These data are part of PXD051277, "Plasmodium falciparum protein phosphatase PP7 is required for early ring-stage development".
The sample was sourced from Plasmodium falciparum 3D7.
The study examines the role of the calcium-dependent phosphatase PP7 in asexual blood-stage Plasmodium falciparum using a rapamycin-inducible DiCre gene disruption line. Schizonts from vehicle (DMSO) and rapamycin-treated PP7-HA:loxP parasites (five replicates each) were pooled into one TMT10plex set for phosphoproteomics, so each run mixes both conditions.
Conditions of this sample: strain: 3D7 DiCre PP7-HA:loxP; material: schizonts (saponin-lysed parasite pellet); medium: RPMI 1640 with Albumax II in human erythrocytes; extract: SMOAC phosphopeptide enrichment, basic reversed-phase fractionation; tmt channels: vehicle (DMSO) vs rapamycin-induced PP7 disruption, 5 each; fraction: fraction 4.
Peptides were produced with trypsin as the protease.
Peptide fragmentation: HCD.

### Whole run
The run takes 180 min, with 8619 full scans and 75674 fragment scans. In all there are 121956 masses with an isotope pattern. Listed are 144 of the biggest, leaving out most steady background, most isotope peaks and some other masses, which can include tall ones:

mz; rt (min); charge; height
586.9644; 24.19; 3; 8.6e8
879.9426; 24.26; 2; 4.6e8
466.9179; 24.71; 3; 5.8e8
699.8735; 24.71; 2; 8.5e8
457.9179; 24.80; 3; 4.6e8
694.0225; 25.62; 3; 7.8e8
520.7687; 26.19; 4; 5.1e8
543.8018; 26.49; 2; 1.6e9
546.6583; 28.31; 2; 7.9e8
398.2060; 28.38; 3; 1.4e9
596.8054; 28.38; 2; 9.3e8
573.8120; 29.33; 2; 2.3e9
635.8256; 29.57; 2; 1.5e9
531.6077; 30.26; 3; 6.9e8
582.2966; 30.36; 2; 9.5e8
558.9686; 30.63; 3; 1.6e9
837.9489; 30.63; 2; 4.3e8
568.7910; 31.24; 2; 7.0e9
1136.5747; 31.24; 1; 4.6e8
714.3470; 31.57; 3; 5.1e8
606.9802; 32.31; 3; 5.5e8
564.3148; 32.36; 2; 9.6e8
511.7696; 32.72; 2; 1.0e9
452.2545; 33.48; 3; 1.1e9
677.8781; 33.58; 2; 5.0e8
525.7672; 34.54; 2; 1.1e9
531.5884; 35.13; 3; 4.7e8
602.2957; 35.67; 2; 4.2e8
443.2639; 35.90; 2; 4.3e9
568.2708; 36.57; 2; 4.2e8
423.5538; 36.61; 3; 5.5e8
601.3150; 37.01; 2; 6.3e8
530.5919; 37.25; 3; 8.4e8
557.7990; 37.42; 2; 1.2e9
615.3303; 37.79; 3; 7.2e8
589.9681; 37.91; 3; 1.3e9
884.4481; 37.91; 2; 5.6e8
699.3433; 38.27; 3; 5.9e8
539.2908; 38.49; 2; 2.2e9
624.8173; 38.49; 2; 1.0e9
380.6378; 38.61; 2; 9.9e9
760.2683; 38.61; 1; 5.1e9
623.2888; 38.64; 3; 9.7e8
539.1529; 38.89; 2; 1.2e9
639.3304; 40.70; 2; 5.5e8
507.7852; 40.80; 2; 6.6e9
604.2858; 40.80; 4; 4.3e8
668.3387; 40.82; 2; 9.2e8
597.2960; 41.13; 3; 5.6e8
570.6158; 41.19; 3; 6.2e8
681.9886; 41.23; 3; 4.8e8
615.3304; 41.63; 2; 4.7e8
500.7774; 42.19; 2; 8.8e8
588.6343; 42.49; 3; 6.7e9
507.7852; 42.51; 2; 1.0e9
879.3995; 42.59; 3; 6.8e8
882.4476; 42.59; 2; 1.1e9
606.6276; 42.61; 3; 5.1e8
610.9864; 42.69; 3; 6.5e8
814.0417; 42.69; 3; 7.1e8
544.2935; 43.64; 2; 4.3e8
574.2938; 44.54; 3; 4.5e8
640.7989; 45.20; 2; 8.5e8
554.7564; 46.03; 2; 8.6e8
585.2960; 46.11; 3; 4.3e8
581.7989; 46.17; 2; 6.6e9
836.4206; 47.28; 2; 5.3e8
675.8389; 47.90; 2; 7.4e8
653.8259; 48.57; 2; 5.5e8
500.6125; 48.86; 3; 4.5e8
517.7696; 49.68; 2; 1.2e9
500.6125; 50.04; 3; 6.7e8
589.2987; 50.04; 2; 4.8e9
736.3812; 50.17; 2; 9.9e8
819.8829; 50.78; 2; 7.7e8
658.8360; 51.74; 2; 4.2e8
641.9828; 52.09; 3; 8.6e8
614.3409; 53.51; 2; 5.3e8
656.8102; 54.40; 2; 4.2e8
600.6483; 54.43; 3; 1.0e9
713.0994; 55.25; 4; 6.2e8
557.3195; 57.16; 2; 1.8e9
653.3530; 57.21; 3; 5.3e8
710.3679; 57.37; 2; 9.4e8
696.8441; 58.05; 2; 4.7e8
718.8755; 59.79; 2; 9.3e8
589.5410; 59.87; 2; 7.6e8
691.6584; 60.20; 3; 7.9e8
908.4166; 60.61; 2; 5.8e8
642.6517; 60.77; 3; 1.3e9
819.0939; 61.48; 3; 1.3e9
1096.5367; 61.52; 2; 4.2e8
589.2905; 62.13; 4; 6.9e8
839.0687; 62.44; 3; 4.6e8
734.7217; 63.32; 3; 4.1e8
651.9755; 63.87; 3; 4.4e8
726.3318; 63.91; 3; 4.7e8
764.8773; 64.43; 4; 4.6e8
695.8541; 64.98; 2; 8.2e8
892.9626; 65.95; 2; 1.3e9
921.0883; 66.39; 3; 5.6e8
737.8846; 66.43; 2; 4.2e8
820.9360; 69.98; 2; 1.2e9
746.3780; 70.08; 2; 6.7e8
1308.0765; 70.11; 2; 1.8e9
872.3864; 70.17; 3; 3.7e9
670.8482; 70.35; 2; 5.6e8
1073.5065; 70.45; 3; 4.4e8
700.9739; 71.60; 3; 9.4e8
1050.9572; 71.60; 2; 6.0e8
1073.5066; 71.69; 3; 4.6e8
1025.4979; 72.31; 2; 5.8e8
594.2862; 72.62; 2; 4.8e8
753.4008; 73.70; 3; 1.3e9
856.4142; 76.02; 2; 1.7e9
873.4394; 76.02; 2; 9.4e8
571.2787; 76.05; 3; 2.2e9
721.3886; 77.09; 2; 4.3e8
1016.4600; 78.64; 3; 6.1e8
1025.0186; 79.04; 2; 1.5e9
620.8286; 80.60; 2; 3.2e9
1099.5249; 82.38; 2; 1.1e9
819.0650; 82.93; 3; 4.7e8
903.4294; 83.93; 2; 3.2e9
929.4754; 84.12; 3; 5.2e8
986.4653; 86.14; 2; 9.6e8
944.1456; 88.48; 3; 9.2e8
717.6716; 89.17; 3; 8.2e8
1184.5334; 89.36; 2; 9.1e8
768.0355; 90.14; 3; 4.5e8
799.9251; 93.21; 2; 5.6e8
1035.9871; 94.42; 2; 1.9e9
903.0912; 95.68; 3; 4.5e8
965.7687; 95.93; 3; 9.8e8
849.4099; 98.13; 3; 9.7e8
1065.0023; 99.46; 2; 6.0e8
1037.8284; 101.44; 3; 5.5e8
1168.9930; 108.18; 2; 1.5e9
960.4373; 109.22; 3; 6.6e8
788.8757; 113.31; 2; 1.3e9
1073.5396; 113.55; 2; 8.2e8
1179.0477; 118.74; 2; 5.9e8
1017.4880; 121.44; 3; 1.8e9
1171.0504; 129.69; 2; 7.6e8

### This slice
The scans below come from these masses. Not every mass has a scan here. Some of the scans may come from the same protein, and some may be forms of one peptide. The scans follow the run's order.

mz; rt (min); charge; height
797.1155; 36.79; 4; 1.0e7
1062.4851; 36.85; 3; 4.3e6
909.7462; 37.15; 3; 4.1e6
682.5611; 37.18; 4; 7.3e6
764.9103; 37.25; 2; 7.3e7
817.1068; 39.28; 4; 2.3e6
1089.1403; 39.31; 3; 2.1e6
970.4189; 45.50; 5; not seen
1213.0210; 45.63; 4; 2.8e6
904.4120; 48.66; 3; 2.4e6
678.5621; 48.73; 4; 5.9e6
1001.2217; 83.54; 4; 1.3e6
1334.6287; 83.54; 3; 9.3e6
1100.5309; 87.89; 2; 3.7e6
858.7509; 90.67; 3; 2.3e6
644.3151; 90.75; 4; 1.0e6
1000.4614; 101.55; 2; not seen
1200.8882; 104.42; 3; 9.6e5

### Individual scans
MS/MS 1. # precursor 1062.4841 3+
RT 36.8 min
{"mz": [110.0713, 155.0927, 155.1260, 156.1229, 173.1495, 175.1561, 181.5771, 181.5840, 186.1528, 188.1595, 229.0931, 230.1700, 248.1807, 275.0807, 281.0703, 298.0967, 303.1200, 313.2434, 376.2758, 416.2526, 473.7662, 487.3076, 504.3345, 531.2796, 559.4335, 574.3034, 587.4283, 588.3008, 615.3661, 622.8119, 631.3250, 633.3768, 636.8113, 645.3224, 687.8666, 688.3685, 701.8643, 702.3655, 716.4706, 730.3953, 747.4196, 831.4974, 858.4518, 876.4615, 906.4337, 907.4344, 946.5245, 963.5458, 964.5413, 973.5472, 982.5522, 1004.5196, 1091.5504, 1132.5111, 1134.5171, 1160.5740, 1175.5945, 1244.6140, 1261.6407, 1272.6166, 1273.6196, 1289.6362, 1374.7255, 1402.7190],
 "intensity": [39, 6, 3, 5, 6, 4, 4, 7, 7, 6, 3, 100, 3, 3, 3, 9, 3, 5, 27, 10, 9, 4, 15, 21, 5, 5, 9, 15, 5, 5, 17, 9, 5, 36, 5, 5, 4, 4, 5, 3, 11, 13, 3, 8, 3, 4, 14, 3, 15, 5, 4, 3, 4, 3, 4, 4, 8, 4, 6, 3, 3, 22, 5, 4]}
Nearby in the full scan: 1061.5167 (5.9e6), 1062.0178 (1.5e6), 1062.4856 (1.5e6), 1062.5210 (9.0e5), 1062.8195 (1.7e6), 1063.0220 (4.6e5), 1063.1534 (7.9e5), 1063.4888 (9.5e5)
Matched peaks: 110.07 imm. H | 229.09 int NN | 230.17 cleaved tag | 275.08 int C(cam)N | 298.10 int HC(cam) | 376.28 y1 | 416.25 b3++ | 473.77 b4++ | 487.31 y2-NH3 | 504.33 y2 | 531.28 b5++ | 559.43 a1 | 587.43 b1 | 588.30 b6++ | 615.37 y3-H2O | 633.38 y3 | 636.81 b7-NH3++ | 645.32 b7++ | 701.86 b8++ | 702.37 b8++ M+1 | 716.47 b2 | 730.40 y4-NH3 | 747.42 y4 | 831.50 b3 | 858.45 y5-H2O | 876.46 y5 | 907.43 b11++ | 946.52 b4 | 1004.52 y6 | 1091.55 y7 | 1160.57 y8-H3PO4 | 1175.59 b6 | 1261.64 a7 | 1272.62 b7-NH3 | 1273.62 b7-NH3 M+1 | 1289.64 b7 | 1374.73 a8 | 1402.72 b8
Putative peptide: (tmt)-K(tmt)EDDDNNIHC(cam)NNS(ph)SQENEQK(tmt)
P(correct): 90%
Other possibilities: (tmt)-K(tmt)EDDDNNIHC(cam)NNSS(ph)QENEQK(tmt) (10%)
Protein: Splicing factor 1 (PF3D7_1321700, Q8IE99)

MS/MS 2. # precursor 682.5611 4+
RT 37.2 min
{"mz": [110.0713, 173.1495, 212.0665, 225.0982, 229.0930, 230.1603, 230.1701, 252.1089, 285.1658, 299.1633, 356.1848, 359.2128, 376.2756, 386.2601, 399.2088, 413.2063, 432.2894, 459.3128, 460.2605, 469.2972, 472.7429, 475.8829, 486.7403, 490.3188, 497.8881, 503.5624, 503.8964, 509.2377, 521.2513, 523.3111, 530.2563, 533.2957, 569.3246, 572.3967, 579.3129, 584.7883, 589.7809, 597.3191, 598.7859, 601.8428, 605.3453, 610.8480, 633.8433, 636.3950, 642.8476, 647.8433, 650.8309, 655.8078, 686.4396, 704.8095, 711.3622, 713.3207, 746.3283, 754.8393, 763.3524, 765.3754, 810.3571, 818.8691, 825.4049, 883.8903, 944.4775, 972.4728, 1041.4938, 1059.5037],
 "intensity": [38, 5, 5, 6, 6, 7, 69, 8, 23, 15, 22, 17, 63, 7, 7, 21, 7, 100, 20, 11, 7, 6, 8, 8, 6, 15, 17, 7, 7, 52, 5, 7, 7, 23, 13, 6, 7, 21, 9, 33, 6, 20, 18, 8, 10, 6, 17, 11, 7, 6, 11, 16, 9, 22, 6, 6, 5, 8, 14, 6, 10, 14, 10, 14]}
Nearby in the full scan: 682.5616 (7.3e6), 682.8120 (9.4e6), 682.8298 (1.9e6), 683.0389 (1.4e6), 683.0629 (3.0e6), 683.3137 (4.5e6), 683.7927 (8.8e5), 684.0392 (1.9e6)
Matched peaks: 110.07 imm. H | 225.10 int SH | 229.09 int NN | 230.17 cleaved tag | 252.11 int HN | 299.16 b3++ | 356.18 b4++ | 359.21 b1 | 376.28 y1 | 413.21 b5++ | 459.31 y2-CH4SO | 460.26 b2 | 475.88 b10+++ | 486.74 b6++ | 521.25 b7-H2O++ | 523.31 y2 | 530.26 b7++ | 569.32 a3 | 572.40 y3-CH4SO | 579.31 b3-H2O | 589.78 b8-H2O++ | 597.32 b3 | 598.79 b8++ | 636.40 y3 | 655.81 b9++ | 686.44 y4-CH4SO | 704.81 b10-NH3++ | 711.36 b4 | 713.32 b10++ | 754.84 b11-H3PO4++ | 818.87 b12-H3PO4++ | 825.40 b5 | 944.48 a6 | 972.47 b6 | 1041.49 b7-H2O | 1059.50 b7
Putative peptide: (tmt)-ETHNNFSHNDT(ph)QENNIM(ox)K(tmt)
P(correct): 99%
Protein: TMEM121 domain-containing protein, putative (PF3D7_0216800, O96246)

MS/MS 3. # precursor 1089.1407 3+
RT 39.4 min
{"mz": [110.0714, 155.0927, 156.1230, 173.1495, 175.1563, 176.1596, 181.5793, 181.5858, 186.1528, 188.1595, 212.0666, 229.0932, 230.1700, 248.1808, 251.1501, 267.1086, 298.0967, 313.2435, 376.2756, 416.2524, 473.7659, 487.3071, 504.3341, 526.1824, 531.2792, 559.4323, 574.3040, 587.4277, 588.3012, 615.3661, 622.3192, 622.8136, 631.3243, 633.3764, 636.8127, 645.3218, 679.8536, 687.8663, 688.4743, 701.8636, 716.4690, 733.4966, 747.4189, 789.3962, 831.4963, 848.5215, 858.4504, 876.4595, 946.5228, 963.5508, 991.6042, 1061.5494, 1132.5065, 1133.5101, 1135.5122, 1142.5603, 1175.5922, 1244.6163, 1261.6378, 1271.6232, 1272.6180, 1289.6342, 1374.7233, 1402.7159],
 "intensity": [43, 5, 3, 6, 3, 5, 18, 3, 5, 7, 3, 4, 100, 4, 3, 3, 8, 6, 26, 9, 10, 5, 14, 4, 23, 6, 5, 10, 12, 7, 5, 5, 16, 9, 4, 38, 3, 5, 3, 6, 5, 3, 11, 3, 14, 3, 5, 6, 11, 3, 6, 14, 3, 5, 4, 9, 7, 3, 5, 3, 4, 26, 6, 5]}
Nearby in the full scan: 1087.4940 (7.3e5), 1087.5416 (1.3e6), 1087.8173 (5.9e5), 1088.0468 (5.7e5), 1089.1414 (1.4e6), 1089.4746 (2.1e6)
Compared with scan 1, this peptide measures about 79.97 Da heavier. Shared peaks include that scan's b7++, b8, b8++, y1, y2, y3, y4 and y5.
Matched peaks: 110.07 imm. H | 229.09 int NN | 230.17 cleaved tag | 251.15 int IH | 298.10 int HC(cam) | 376.28 y1 | 416.25 b3++ | 473.77 b4++ | 487.31 y2-NH3 | 504.33 y2 | 526.18 int HC(cam)NN | 531.28 b5++ | 559.43 a1 | 587.43 b1 | 588.30 b6++ | 615.37 y3-H2O | 633.38 y3 | 636.81 b7-NH3++ | 645.32 b7++ | 688.47 a2 | 701.86 b8++ | 716.47 b2 | 747.42 y4 | 831.50 b3 | 858.45 y5-H2O | 876.46 y5 | 946.52 b4 | 1061.55 b5 | 1175.59 b6 | 1261.64 a7 | 1271.62 b7-H2O | 1272.62 b7-NH3 | 1289.63 b7 | 1374.72 a8 | 1402.72 b8
Putative peptide: (tmt)-K(tmt)EDDDNNIHC(cam)NNS(ph)S(ph)QENEQK(tmt)
P(correct): 99%
Protein: Splicing factor 1 (PF3D7_1321700, Q8IE99)

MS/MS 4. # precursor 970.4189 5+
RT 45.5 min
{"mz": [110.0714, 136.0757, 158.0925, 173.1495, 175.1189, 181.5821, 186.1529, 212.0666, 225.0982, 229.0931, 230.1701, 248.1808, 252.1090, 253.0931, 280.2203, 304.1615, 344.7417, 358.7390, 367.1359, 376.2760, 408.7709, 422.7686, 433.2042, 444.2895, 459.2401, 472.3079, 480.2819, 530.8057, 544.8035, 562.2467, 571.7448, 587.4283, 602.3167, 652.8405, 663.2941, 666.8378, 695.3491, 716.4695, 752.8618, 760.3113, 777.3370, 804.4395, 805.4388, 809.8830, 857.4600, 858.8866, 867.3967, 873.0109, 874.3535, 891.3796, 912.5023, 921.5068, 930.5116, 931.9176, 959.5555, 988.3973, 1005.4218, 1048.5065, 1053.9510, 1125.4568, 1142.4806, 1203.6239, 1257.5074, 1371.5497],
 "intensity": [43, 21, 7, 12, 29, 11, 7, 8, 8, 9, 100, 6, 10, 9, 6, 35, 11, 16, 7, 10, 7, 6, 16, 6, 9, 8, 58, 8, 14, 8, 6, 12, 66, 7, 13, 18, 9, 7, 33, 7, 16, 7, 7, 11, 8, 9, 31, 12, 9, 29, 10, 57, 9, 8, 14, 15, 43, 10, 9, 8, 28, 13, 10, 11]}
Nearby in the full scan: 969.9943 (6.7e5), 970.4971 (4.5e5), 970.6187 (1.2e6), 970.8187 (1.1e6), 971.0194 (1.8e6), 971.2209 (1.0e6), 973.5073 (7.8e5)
Matched peaks: 110.07 imm. H | 136.08 imm. Y | 158.09 y1-NH3 | 175.12 y1 | 225.10 int DH-CO | 229.09 int NN | 230.17 cleaved tag | 252.11 int HN | 253.09 int DH | 304.16 y2 | 358.74 b2++ | 367.14 int NDH | 422.77 b3++ | 433.20 y3 | 472.31 int K(tmt)N | 480.28 b4++ | 544.80 b5++ | 562.25 y4 | 571.74 y9++ | 587.43 b1 | 602.32 b6++ | 663.29 y5 | 666.84 b7++ | 695.35 b8++ | 716.47 b2 | 752.86 b9++ | 760.31 y6-NH3 | 777.34 y6 | 809.88 b10++ | 858.89 b11-NH3++ | 867.40 b11++ | 874.35 y7-NH3 | 891.38 y7 | 931.92 b12++ | 959.56 b4 | 988.40 y8-NH3 | 1005.42 y8 | 1053.95 b14++ | 1125.46 y9-NH3 | 1142.48 y9 | 1203.62 b6 | 1257.51 y10 | 1371.55 y11
Putative peptide: (tmt)-K(tmt)EQDEDEGDNDEEDK(tmt)NSNNNY(ph)NLNDHNNNTEEER
P(correct): 60%
Other possibilities: (tmt)-K(tmt)EQDEDEGDNDEEDK(tmt)NS(ph)NNNYNLNDHNNNTEEER (40%)
Protein: non-specific serine/threonine protein kinase (PF3D7_0805700, C0H4R8)

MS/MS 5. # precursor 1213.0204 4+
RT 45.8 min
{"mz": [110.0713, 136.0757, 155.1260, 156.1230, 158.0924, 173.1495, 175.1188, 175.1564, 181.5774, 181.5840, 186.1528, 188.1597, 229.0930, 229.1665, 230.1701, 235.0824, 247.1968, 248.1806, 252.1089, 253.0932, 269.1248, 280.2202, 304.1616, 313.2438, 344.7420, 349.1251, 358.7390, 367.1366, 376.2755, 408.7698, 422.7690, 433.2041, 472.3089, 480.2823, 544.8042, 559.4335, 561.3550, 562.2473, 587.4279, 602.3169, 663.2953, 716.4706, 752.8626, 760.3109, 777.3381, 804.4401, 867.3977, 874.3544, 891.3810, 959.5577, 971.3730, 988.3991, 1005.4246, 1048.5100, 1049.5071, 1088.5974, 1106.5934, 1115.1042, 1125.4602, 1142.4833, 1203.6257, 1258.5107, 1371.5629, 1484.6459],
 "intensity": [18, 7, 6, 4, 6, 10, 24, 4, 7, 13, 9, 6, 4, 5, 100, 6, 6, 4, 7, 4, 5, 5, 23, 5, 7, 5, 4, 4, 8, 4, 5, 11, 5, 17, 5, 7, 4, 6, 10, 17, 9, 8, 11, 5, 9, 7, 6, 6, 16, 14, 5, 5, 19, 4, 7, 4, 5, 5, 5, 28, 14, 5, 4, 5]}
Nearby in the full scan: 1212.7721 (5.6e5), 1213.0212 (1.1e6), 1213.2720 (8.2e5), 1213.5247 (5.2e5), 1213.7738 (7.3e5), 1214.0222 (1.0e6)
Matched peaks: 110.07 imm. H | 136.08 imm. Y | 158.09 y1-NH3 | 175.12 y1 | 229.09 int NN | 230.17 cleaved tag | 252.11 int HN | 253.09 int DH | 304.16 y2 | 358.74 b2++ | 367.14 int NDH | 422.77 b3++ | 433.20 y3 | 472.31 int K(tmt)N | 480.28 b4++ | 544.80 b5++ | 559.43 a1 | 562.25 y4 | 587.43 b1 | 602.32 b6++ | 663.30 y5 | 716.47 b2 | 752.86 b9++ | 760.31 y6-NH3 | 777.34 y6 | 867.40 b11++ | 874.35 y7-NH3 | 891.38 y7 | 959.56 b4 | 988.40 y8-NH3 | 1005.42 y8 | 1088.60 b5 | 1125.46 y9-NH3 | 1142.48 y9 | 1203.63 b6 | 1371.56 y11 | 1484.65 y12
Putative peptide: (tmt)-K(tmt)EQDEDEGDNDEEDK(tmt)NS(ph)NNNYNLNDHNNNTEEER via the M+1 peak
P(correct): 70%
Other possibilities: (tmt)-K(tmt)EQDEDEGDNDEEDK(tmt)NSNNNY(ph)NLNDHNNNTEEER via the M+1 peak (10%); something unlisted (20%)
Protein: non-specific serine/threonine protein kinase (PF3D7_0805700, C0H4R8), if the peptide is right

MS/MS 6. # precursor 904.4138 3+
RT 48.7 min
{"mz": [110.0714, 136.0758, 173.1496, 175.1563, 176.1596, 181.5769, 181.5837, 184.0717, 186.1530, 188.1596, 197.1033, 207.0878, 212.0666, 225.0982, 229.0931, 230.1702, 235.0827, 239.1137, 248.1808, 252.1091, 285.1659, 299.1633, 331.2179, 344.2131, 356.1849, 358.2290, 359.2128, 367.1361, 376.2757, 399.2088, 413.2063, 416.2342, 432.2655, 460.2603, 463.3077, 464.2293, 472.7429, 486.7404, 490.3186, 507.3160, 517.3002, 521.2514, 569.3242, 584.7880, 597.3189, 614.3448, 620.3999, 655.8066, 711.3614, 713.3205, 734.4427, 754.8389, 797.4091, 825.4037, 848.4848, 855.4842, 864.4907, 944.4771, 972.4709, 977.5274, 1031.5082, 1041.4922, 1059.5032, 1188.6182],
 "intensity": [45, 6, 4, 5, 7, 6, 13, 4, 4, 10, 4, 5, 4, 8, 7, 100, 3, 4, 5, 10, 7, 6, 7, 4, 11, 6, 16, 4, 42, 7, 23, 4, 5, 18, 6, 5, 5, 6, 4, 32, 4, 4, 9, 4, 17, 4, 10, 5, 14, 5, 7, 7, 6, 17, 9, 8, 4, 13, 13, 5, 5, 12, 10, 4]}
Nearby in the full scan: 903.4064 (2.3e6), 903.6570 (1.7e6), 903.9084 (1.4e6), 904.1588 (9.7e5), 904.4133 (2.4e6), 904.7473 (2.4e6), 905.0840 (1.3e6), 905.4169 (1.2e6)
Against scan 2, the neutral mass is about 16.00 Da lighter. The peaks in common include scan 2's b5, b5++, b6, b6++, b7, b9++, b10++ and y1. Shifted by that mass: that scan's y2 to 507.32, y3 to 620.40.
Matched peaks: 110.07 imm. H | 197.10 int SH-CO | 207.09 int SH-H2O | 225.10 int SH | 229.09 int NN | 230.17 cleaved tag | 239.11 int TH | 252.11 int HN | 299.16 b3++ | 331.22 a1 | 356.18 b4++ | 359.21 b1 | 367.14 int HND | 376.28 y1 | 413.21 b5++ | 416.23 y5-NH3++ | 432.27 a2 | 460.26 b2 | 486.74 b6++ | 507.32 y2 | 521.25 b7-H2O++ | 569.32 a3 | 597.32 b3 | 620.40 y3 | 655.81 b9++ | 711.36 b4 | 713.32 b10++ | 734.44 y4 | 754.84 b11-H3PO4++ | 797.41 a5 | 825.40 b5 | 848.48 y5 | 944.48 a6 | 972.47 b6 | 977.53 y6 | 1031.51 a7 | 1041.49 b7-H2O | 1059.50 b7 | 1188.62 y8-H3PO4
Putative peptide: (tmt)-ETHNNFSHNDT(ph)QENNIMK(tmt)
P(correct): 99%
Protein: TMEM121 domain-containing protein, putative (PF3D7_0216800, O96246)

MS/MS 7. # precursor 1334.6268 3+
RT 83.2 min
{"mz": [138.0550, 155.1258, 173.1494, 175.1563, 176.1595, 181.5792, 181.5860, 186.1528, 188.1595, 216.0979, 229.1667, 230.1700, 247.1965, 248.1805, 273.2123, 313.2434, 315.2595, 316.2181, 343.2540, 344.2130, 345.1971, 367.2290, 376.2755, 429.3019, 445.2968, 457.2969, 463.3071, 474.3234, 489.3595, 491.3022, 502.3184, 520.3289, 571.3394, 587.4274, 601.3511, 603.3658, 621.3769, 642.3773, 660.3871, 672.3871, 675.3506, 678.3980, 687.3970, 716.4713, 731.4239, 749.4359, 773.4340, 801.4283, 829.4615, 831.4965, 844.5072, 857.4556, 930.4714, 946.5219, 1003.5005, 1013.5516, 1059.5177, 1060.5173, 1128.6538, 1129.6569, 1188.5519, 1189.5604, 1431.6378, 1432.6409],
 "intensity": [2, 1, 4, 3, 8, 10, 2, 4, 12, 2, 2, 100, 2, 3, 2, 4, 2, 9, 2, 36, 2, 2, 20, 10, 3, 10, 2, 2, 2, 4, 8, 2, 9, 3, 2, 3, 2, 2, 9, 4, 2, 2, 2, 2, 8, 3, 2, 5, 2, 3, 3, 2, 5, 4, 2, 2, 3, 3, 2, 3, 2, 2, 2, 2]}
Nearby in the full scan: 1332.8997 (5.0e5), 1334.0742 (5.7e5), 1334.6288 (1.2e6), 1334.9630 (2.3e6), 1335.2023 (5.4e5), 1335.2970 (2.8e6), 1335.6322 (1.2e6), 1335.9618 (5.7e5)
Matched peaks: 216.10 int NT | 230.17 cleaved tag | 316.22 a1 | 344.21 b1 | 376.28 y1 | 429.30 a2 | 445.30 y2-H2O | 457.30 b2 | 463.31 y2 | 502.32 y3-H2O | 520.33 y3 | 571.34 b3 | 601.35 int NEK(tmt) | 603.37 y4-H3PO4 | 660.39 y5-H3PO4 | 672.39 b4 | 731.42 y6-H3PO4 | 773.43 a5 | 801.43 b5 | 844.51 y7-H3PO4 | 930.47 b6 | 1059.52 b7 | 1060.52 b7 M+1 | 1128.65 y11-H3PO4 | 1129.66 y11-H3PO4 M+1 | 1188.55 b8 | 1189.56 b8 M+1 | 1431.64 b10 | 1432.64 b10 M+1
Putative peptide: (tmt)-NINTEEEEQDNEK(tmt)IDNDDGDGGGLIAGT(ph)GSK(tmt)
P(correct): 90%
Other possibilities: (tmt)-NINTEEEEQDNEK(tmt)IDNDDGDGGGLIAGTGS(ph)K(tmt) (5%)
Protein: Splicing factor 1 (PF3D7_1321700, Q8IE99)

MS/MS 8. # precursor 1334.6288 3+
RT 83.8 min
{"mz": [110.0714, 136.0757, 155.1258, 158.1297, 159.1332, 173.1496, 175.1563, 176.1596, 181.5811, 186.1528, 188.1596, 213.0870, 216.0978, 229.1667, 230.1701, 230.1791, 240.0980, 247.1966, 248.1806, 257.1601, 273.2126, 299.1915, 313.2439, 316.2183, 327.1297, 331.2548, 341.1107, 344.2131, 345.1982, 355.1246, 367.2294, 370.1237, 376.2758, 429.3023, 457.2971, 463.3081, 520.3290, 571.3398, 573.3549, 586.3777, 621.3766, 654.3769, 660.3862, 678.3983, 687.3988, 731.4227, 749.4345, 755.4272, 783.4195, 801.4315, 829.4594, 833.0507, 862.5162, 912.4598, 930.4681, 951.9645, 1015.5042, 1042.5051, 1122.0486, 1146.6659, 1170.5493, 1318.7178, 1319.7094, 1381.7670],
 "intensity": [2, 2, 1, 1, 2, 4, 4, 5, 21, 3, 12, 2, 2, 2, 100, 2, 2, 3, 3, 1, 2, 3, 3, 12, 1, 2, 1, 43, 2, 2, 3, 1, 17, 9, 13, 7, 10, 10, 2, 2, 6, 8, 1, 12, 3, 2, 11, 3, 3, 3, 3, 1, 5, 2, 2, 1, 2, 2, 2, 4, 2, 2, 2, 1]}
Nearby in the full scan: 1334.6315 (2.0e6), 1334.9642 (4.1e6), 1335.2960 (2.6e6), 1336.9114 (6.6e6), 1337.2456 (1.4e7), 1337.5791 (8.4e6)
Same precursor as scan 7. A modification may sit on another residue here, which would move the fragments between the two sites. The peaks in common include that scan's b1, b2, b3, y1, y2 and y3.
Matched peaks: 216.10 int GTG | 230.17 cleaved tag | 316.22 a1 | 344.21 b1 | 376.28 y1 | 429.30 a2 | 457.30 b2 | 463.31 y2 | 520.33 y3 | 571.34 b3 | 586.38 int K(tmt)ID | 621.38 y4 | 654.38 b4-H3PO4 | 660.39 y5-H2O | 678.40 y5 | 731.42 y6-H2O | 749.43 y6 | 783.42 b5-H3PO4 | 862.52 y7 | 912.46 b6-H3PO4 | 1146.67 y11 | 1318.72 y13
Putative peptide: (tmt)-NINT(ph)EEEEQDNEK(tmt)IDNDDGDGGGLIAGTGSK(tmt)
P(correct): 99%
Protein: Splicing factor 1 (PF3D7_1321700, Q8IE99)

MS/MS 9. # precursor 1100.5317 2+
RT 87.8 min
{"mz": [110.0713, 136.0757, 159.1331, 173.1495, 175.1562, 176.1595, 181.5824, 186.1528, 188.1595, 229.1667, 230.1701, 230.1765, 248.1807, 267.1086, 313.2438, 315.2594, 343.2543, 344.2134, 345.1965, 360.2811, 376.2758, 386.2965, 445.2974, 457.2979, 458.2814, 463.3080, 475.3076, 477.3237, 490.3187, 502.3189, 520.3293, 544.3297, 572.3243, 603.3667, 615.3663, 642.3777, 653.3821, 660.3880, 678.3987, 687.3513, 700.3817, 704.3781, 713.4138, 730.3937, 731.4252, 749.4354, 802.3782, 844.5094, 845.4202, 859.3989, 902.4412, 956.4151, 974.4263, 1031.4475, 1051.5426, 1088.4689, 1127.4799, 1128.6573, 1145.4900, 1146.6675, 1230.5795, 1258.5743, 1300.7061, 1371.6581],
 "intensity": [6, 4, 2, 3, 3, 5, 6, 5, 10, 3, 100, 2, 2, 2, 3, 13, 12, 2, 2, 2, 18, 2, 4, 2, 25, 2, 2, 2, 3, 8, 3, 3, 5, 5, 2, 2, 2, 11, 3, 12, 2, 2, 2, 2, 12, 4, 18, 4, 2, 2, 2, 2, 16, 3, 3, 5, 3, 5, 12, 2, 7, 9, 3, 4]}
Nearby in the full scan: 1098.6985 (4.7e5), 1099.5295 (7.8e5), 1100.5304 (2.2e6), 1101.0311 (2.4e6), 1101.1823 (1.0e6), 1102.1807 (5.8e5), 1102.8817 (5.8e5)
Compared with scan 7, the neutral mass is about 1801.81 Da lighter. Shared peaks include that scan's y1, y2 and y3.
Matched peaks: 230.17 cleaved tag | 315.26 a1 | 343.25 b1 | 376.28 y1 | 445.30 y2-H2O | 458.28 b2 | 463.31 y2 | 502.32 y3-H2O | 520.33 y3 | 544.33 a3 | 572.32 b3 | 603.37 y4-H3PO4 | 660.39 y5-H3PO4 | 687.35 b4 | 731.43 y6-H3PO4 | 802.38 b5 | 844.51 y7-H3PO4 | 859.40 b6 | 956.42 b7-H2O | 974.43 b7 | 1031.45 b8 | 1051.54 precursor-H3PO4++ | 1088.47 b9 | 1127.48 b10-H2O | 1128.66 y11-H3PO4 | 1145.49 b10 | 1230.58 a11 | 1258.57 b11 | 1300.71 y13-H3PO4 | 1371.66 b12
Putative peptide: (tmt)-IDNDDGDGGGLIAGT(ph)GSK(tmt)
P(correct): 85%
Other possibilities: (tmt)-IDNDDGDGGGLIAGTGS(ph)K(tmt) (15%)
Protein: Splicing factor 1 (PF3D7_1321700, Q8IE99)

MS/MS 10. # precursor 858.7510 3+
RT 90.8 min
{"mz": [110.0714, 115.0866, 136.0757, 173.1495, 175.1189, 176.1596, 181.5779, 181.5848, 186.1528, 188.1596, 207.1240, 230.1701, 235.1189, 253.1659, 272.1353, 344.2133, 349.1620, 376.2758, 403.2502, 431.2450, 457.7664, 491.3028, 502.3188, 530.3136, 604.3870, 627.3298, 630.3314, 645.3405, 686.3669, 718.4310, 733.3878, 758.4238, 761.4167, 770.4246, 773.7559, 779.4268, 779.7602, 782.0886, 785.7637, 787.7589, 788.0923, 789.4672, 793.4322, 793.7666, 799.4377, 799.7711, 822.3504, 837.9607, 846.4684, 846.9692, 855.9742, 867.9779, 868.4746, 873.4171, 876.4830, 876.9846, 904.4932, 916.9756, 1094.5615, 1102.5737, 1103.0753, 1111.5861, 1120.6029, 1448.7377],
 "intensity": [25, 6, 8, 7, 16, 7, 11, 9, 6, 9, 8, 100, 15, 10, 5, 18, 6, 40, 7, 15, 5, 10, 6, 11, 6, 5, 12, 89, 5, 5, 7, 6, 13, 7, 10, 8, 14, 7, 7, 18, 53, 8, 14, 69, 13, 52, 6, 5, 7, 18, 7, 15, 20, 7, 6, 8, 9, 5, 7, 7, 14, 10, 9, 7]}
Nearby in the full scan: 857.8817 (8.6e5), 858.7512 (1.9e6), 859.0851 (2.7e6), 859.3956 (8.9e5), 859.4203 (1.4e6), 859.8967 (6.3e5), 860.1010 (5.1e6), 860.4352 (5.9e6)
Matched peaks: 175.12 y1 | 230.17 cleaved tag | 272.14 y2-NH3 | 344.21 b1 | 403.25 a2 | 431.25 b2 | 457.77 b6++ | 502.32 a3 | 530.31 b3 | 627.33 b4-H2O | 630.33 y5 | 645.34 b4 | 758.42 b5 | 822.35 y13-NH3++ | 873.42 y7 | 1094.56 b17-H3PO4++
Putative peptide: (tmt)-NSVDIRS(ph)IAS(ph)IRNEINNNR
P(correct): 99%
Protein: TMEM121 domain-containing protein, putative (PF3D7_0216800, O96246)

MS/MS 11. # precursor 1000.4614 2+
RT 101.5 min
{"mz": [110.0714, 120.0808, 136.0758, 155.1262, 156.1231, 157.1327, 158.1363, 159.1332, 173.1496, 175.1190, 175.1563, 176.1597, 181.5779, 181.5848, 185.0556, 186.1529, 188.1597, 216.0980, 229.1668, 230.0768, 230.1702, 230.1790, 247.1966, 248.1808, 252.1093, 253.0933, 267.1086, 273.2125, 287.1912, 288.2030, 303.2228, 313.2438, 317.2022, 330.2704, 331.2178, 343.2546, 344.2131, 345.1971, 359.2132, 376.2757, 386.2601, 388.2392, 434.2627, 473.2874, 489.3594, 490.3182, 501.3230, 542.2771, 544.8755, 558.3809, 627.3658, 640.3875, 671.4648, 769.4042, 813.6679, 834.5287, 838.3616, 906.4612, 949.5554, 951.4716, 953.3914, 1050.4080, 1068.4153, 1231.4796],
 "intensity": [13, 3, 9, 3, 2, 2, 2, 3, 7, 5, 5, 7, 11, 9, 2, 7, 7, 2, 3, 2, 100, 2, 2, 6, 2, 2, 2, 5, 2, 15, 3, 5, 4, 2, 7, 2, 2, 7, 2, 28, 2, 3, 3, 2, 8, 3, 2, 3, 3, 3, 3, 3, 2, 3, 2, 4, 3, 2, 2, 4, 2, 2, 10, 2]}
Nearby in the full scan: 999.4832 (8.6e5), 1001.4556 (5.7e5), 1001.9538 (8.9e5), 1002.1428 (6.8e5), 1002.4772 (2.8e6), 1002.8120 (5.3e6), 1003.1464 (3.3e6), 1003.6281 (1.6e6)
Matched peaks: 136.08 imm. Y | 230.17 cleaved tag | 303.22 a1 | 331.22 b1 | 376.28 y1 | 434.26 a2 | 489.36 y2 | 558.38 y3-H3PO4 | 671.46 y4-H3PO4 | 834.53 y5-H3PO4 | 838.36 b5 | 949.56 y6-H3PO4 | 951.47 precursor-H3PO4++ | 953.39 b6 | 1050.41 b7-H2O | 1068.42 b7 | 1231.48 b8
Putative peptide: (tmt)-TMTC(cam)DDDYLS(ph)LK(tmt)
P(correct): 99%
Protein: non-specific serine/threonine protein kinase (PF3D7_0805700, C0H4R8)

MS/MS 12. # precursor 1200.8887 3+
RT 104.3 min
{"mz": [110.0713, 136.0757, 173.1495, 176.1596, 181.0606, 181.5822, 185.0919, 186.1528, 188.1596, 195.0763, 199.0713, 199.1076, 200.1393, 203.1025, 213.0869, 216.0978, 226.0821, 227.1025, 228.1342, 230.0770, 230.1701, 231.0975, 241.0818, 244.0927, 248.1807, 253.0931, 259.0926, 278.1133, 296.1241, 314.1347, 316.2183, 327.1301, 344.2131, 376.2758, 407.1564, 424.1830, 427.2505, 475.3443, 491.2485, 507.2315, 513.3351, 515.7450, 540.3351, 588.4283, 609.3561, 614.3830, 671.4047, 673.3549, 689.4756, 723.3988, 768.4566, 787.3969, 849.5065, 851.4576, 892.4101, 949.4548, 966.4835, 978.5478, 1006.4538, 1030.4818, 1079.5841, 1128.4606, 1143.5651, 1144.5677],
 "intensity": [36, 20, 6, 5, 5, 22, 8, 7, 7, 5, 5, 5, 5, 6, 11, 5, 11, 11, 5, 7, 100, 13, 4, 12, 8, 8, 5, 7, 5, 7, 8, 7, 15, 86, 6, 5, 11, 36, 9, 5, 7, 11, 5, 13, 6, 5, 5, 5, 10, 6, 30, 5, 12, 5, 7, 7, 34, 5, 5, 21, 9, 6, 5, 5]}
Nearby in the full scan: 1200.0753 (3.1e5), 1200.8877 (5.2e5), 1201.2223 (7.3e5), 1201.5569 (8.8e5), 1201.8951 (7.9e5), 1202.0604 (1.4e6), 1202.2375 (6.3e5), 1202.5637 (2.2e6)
Matched peaks: 136.08 imm. Y | 230.17 cleaved tag | 316.22 a1 | 344.21 b1 | 376.28 y1 | 407.16 int YNE | 427.25 b2-CH4SO | 475.34 y2 | 491.25 b2 | 540.34 b3-CH4SO | 588.43 y3 | 673.35 b4-H3PO4 | 689.48 y4 | 787.40 b5-H3PO4 | 849.51 y5 | 978.55 y6 | 1030.48 b7-H3PO4 | 1128.46 b7 | 1143.57 b8-H3PO4 | 1144.57 b8-H3PO4 M+1
Putative peptide: (tmt)-NM(ox)LS(ph)NQDIYNETENINDSTTEC(cam)TIVK(tmt)
P(correct): 99%
Protein: non-specific serine/threonine protein kinase (PF3D7_0805700, C0H4R8)

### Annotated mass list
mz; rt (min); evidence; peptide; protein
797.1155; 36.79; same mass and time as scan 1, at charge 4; (tmt)-K(tmt)EDDDNNIHC(cam)NNS(ph)SQENEQK(tmt) (site uncertain); Splicing factor 1 (Q8IE99)
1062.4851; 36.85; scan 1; (tmt)-K(tmt)EDDDNNIHC(cam)NNS(ph)SQENEQK(tmt) (site uncertain); Splicing factor 1 (Q8IE99)
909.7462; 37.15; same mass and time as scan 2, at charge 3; (tmt)-ETHNNFSHNDT(ph)QENNIM(ox)K(tmt); TMEM121 domain-containing protein, putative (O96246)
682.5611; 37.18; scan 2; (tmt)-ETHNNFSHNDT(ph)QENNIM(ox)K(tmt); TMEM121 domain-containing protein, putative (O96246)
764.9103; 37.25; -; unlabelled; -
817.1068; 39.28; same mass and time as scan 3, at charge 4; (tmt)-K(tmt)EDDDNNIHC(cam)NNS(ph)S(ph)QENEQK(tmt); Splicing factor 1 (Q8IE99)
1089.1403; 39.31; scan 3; (tmt)-K(tmt)EDDDNNIHC(cam)NNS(ph)S(ph)QENEQK(tmt); Splicing factor 1 (Q8IE99)
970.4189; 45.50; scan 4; (tmt)-K(tmt)EQDEDEGDNDEEDK(tmt)NSNNNY(ph)NLNDHNNNTEEER (site uncertain); non-specific serine/threonine protein kinase (C0H4R8)
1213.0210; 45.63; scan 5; (tmt)-K(tmt)EQDEDEGDNDEEDK(tmt)NS(ph)NNNYNLNDHNNNTEEER via the M+1 peak (uncertain); non-specific serine/threonine protein kinase (C0H4R8), if the peptide is right
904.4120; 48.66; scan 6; (tmt)-ETHNNFSHNDT(ph)QENNIMK(tmt); TMEM121 domain-containing protein, putative (O96246)
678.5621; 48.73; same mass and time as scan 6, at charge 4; (tmt)-ETHNNFSHNDT(ph)QENNIMK(tmt); TMEM121 domain-containing protein, putative (O96246)
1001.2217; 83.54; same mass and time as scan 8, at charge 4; (tmt)-NINT(ph)EEEEQDNEK(tmt)IDNDDGDGGGLIAGTGSK(tmt); Splicing factor 1 (Q8IE99)
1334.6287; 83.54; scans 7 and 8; (tmt)-NINT(ph)EEEEQDNEK(tmt)IDNDDGDGGGLIAGTGSK(tmt); Splicing factor 1 (Q8IE99)
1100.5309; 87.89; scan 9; (tmt)-IDNDDGDGGGLIAGT(ph)GSK(tmt) (site uncertain); Splicing factor 1 (Q8IE99)
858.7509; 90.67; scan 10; (tmt)-NSVDIRS(ph)IAS(ph)IRNEINNNR; TMEM121 domain-containing protein, putative (O96246)
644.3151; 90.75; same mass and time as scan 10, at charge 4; (tmt)-NSVDIRS(ph)IAS(ph)IRNEINNNR; TMEM121 domain-containing protein, putative (O96246)
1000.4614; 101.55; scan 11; (tmt)-TMTC(cam)DDDYLS(ph)LK(tmt); non-specific serine/threonine protein kinase (C0H4R8)
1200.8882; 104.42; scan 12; (tmt)-NM(ox)LS(ph)NQDIYNETENINDSTTEC(cam)TIVK(tmt); non-specific serine/threonine protein kinase (C0H4R8)

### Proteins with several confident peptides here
- Scans 1, 3, 7, 8 and 9: 3 peptides of Splicing factor 1 (PF3D7_1321700, Q8IE99). These scans cover residues 202-221 and 690-720 of its 864 residues.
- Scans 2, 6 and 10: 2 peptides of TMEM121 domain-containing protein, putative (PF3D7_0216800, O96246). These scans cover residues 335-353 and 584-601 of its 1122 residues.
- Scans 4, 11 and 12: 3 peptides of non-specific serine/threonine protein kinase (PF3D7_0805700, C0H4R8). These scans cover residues 15-26, 372-405 and 420-445 of its 1457 residues. Scan 5 may belong here too.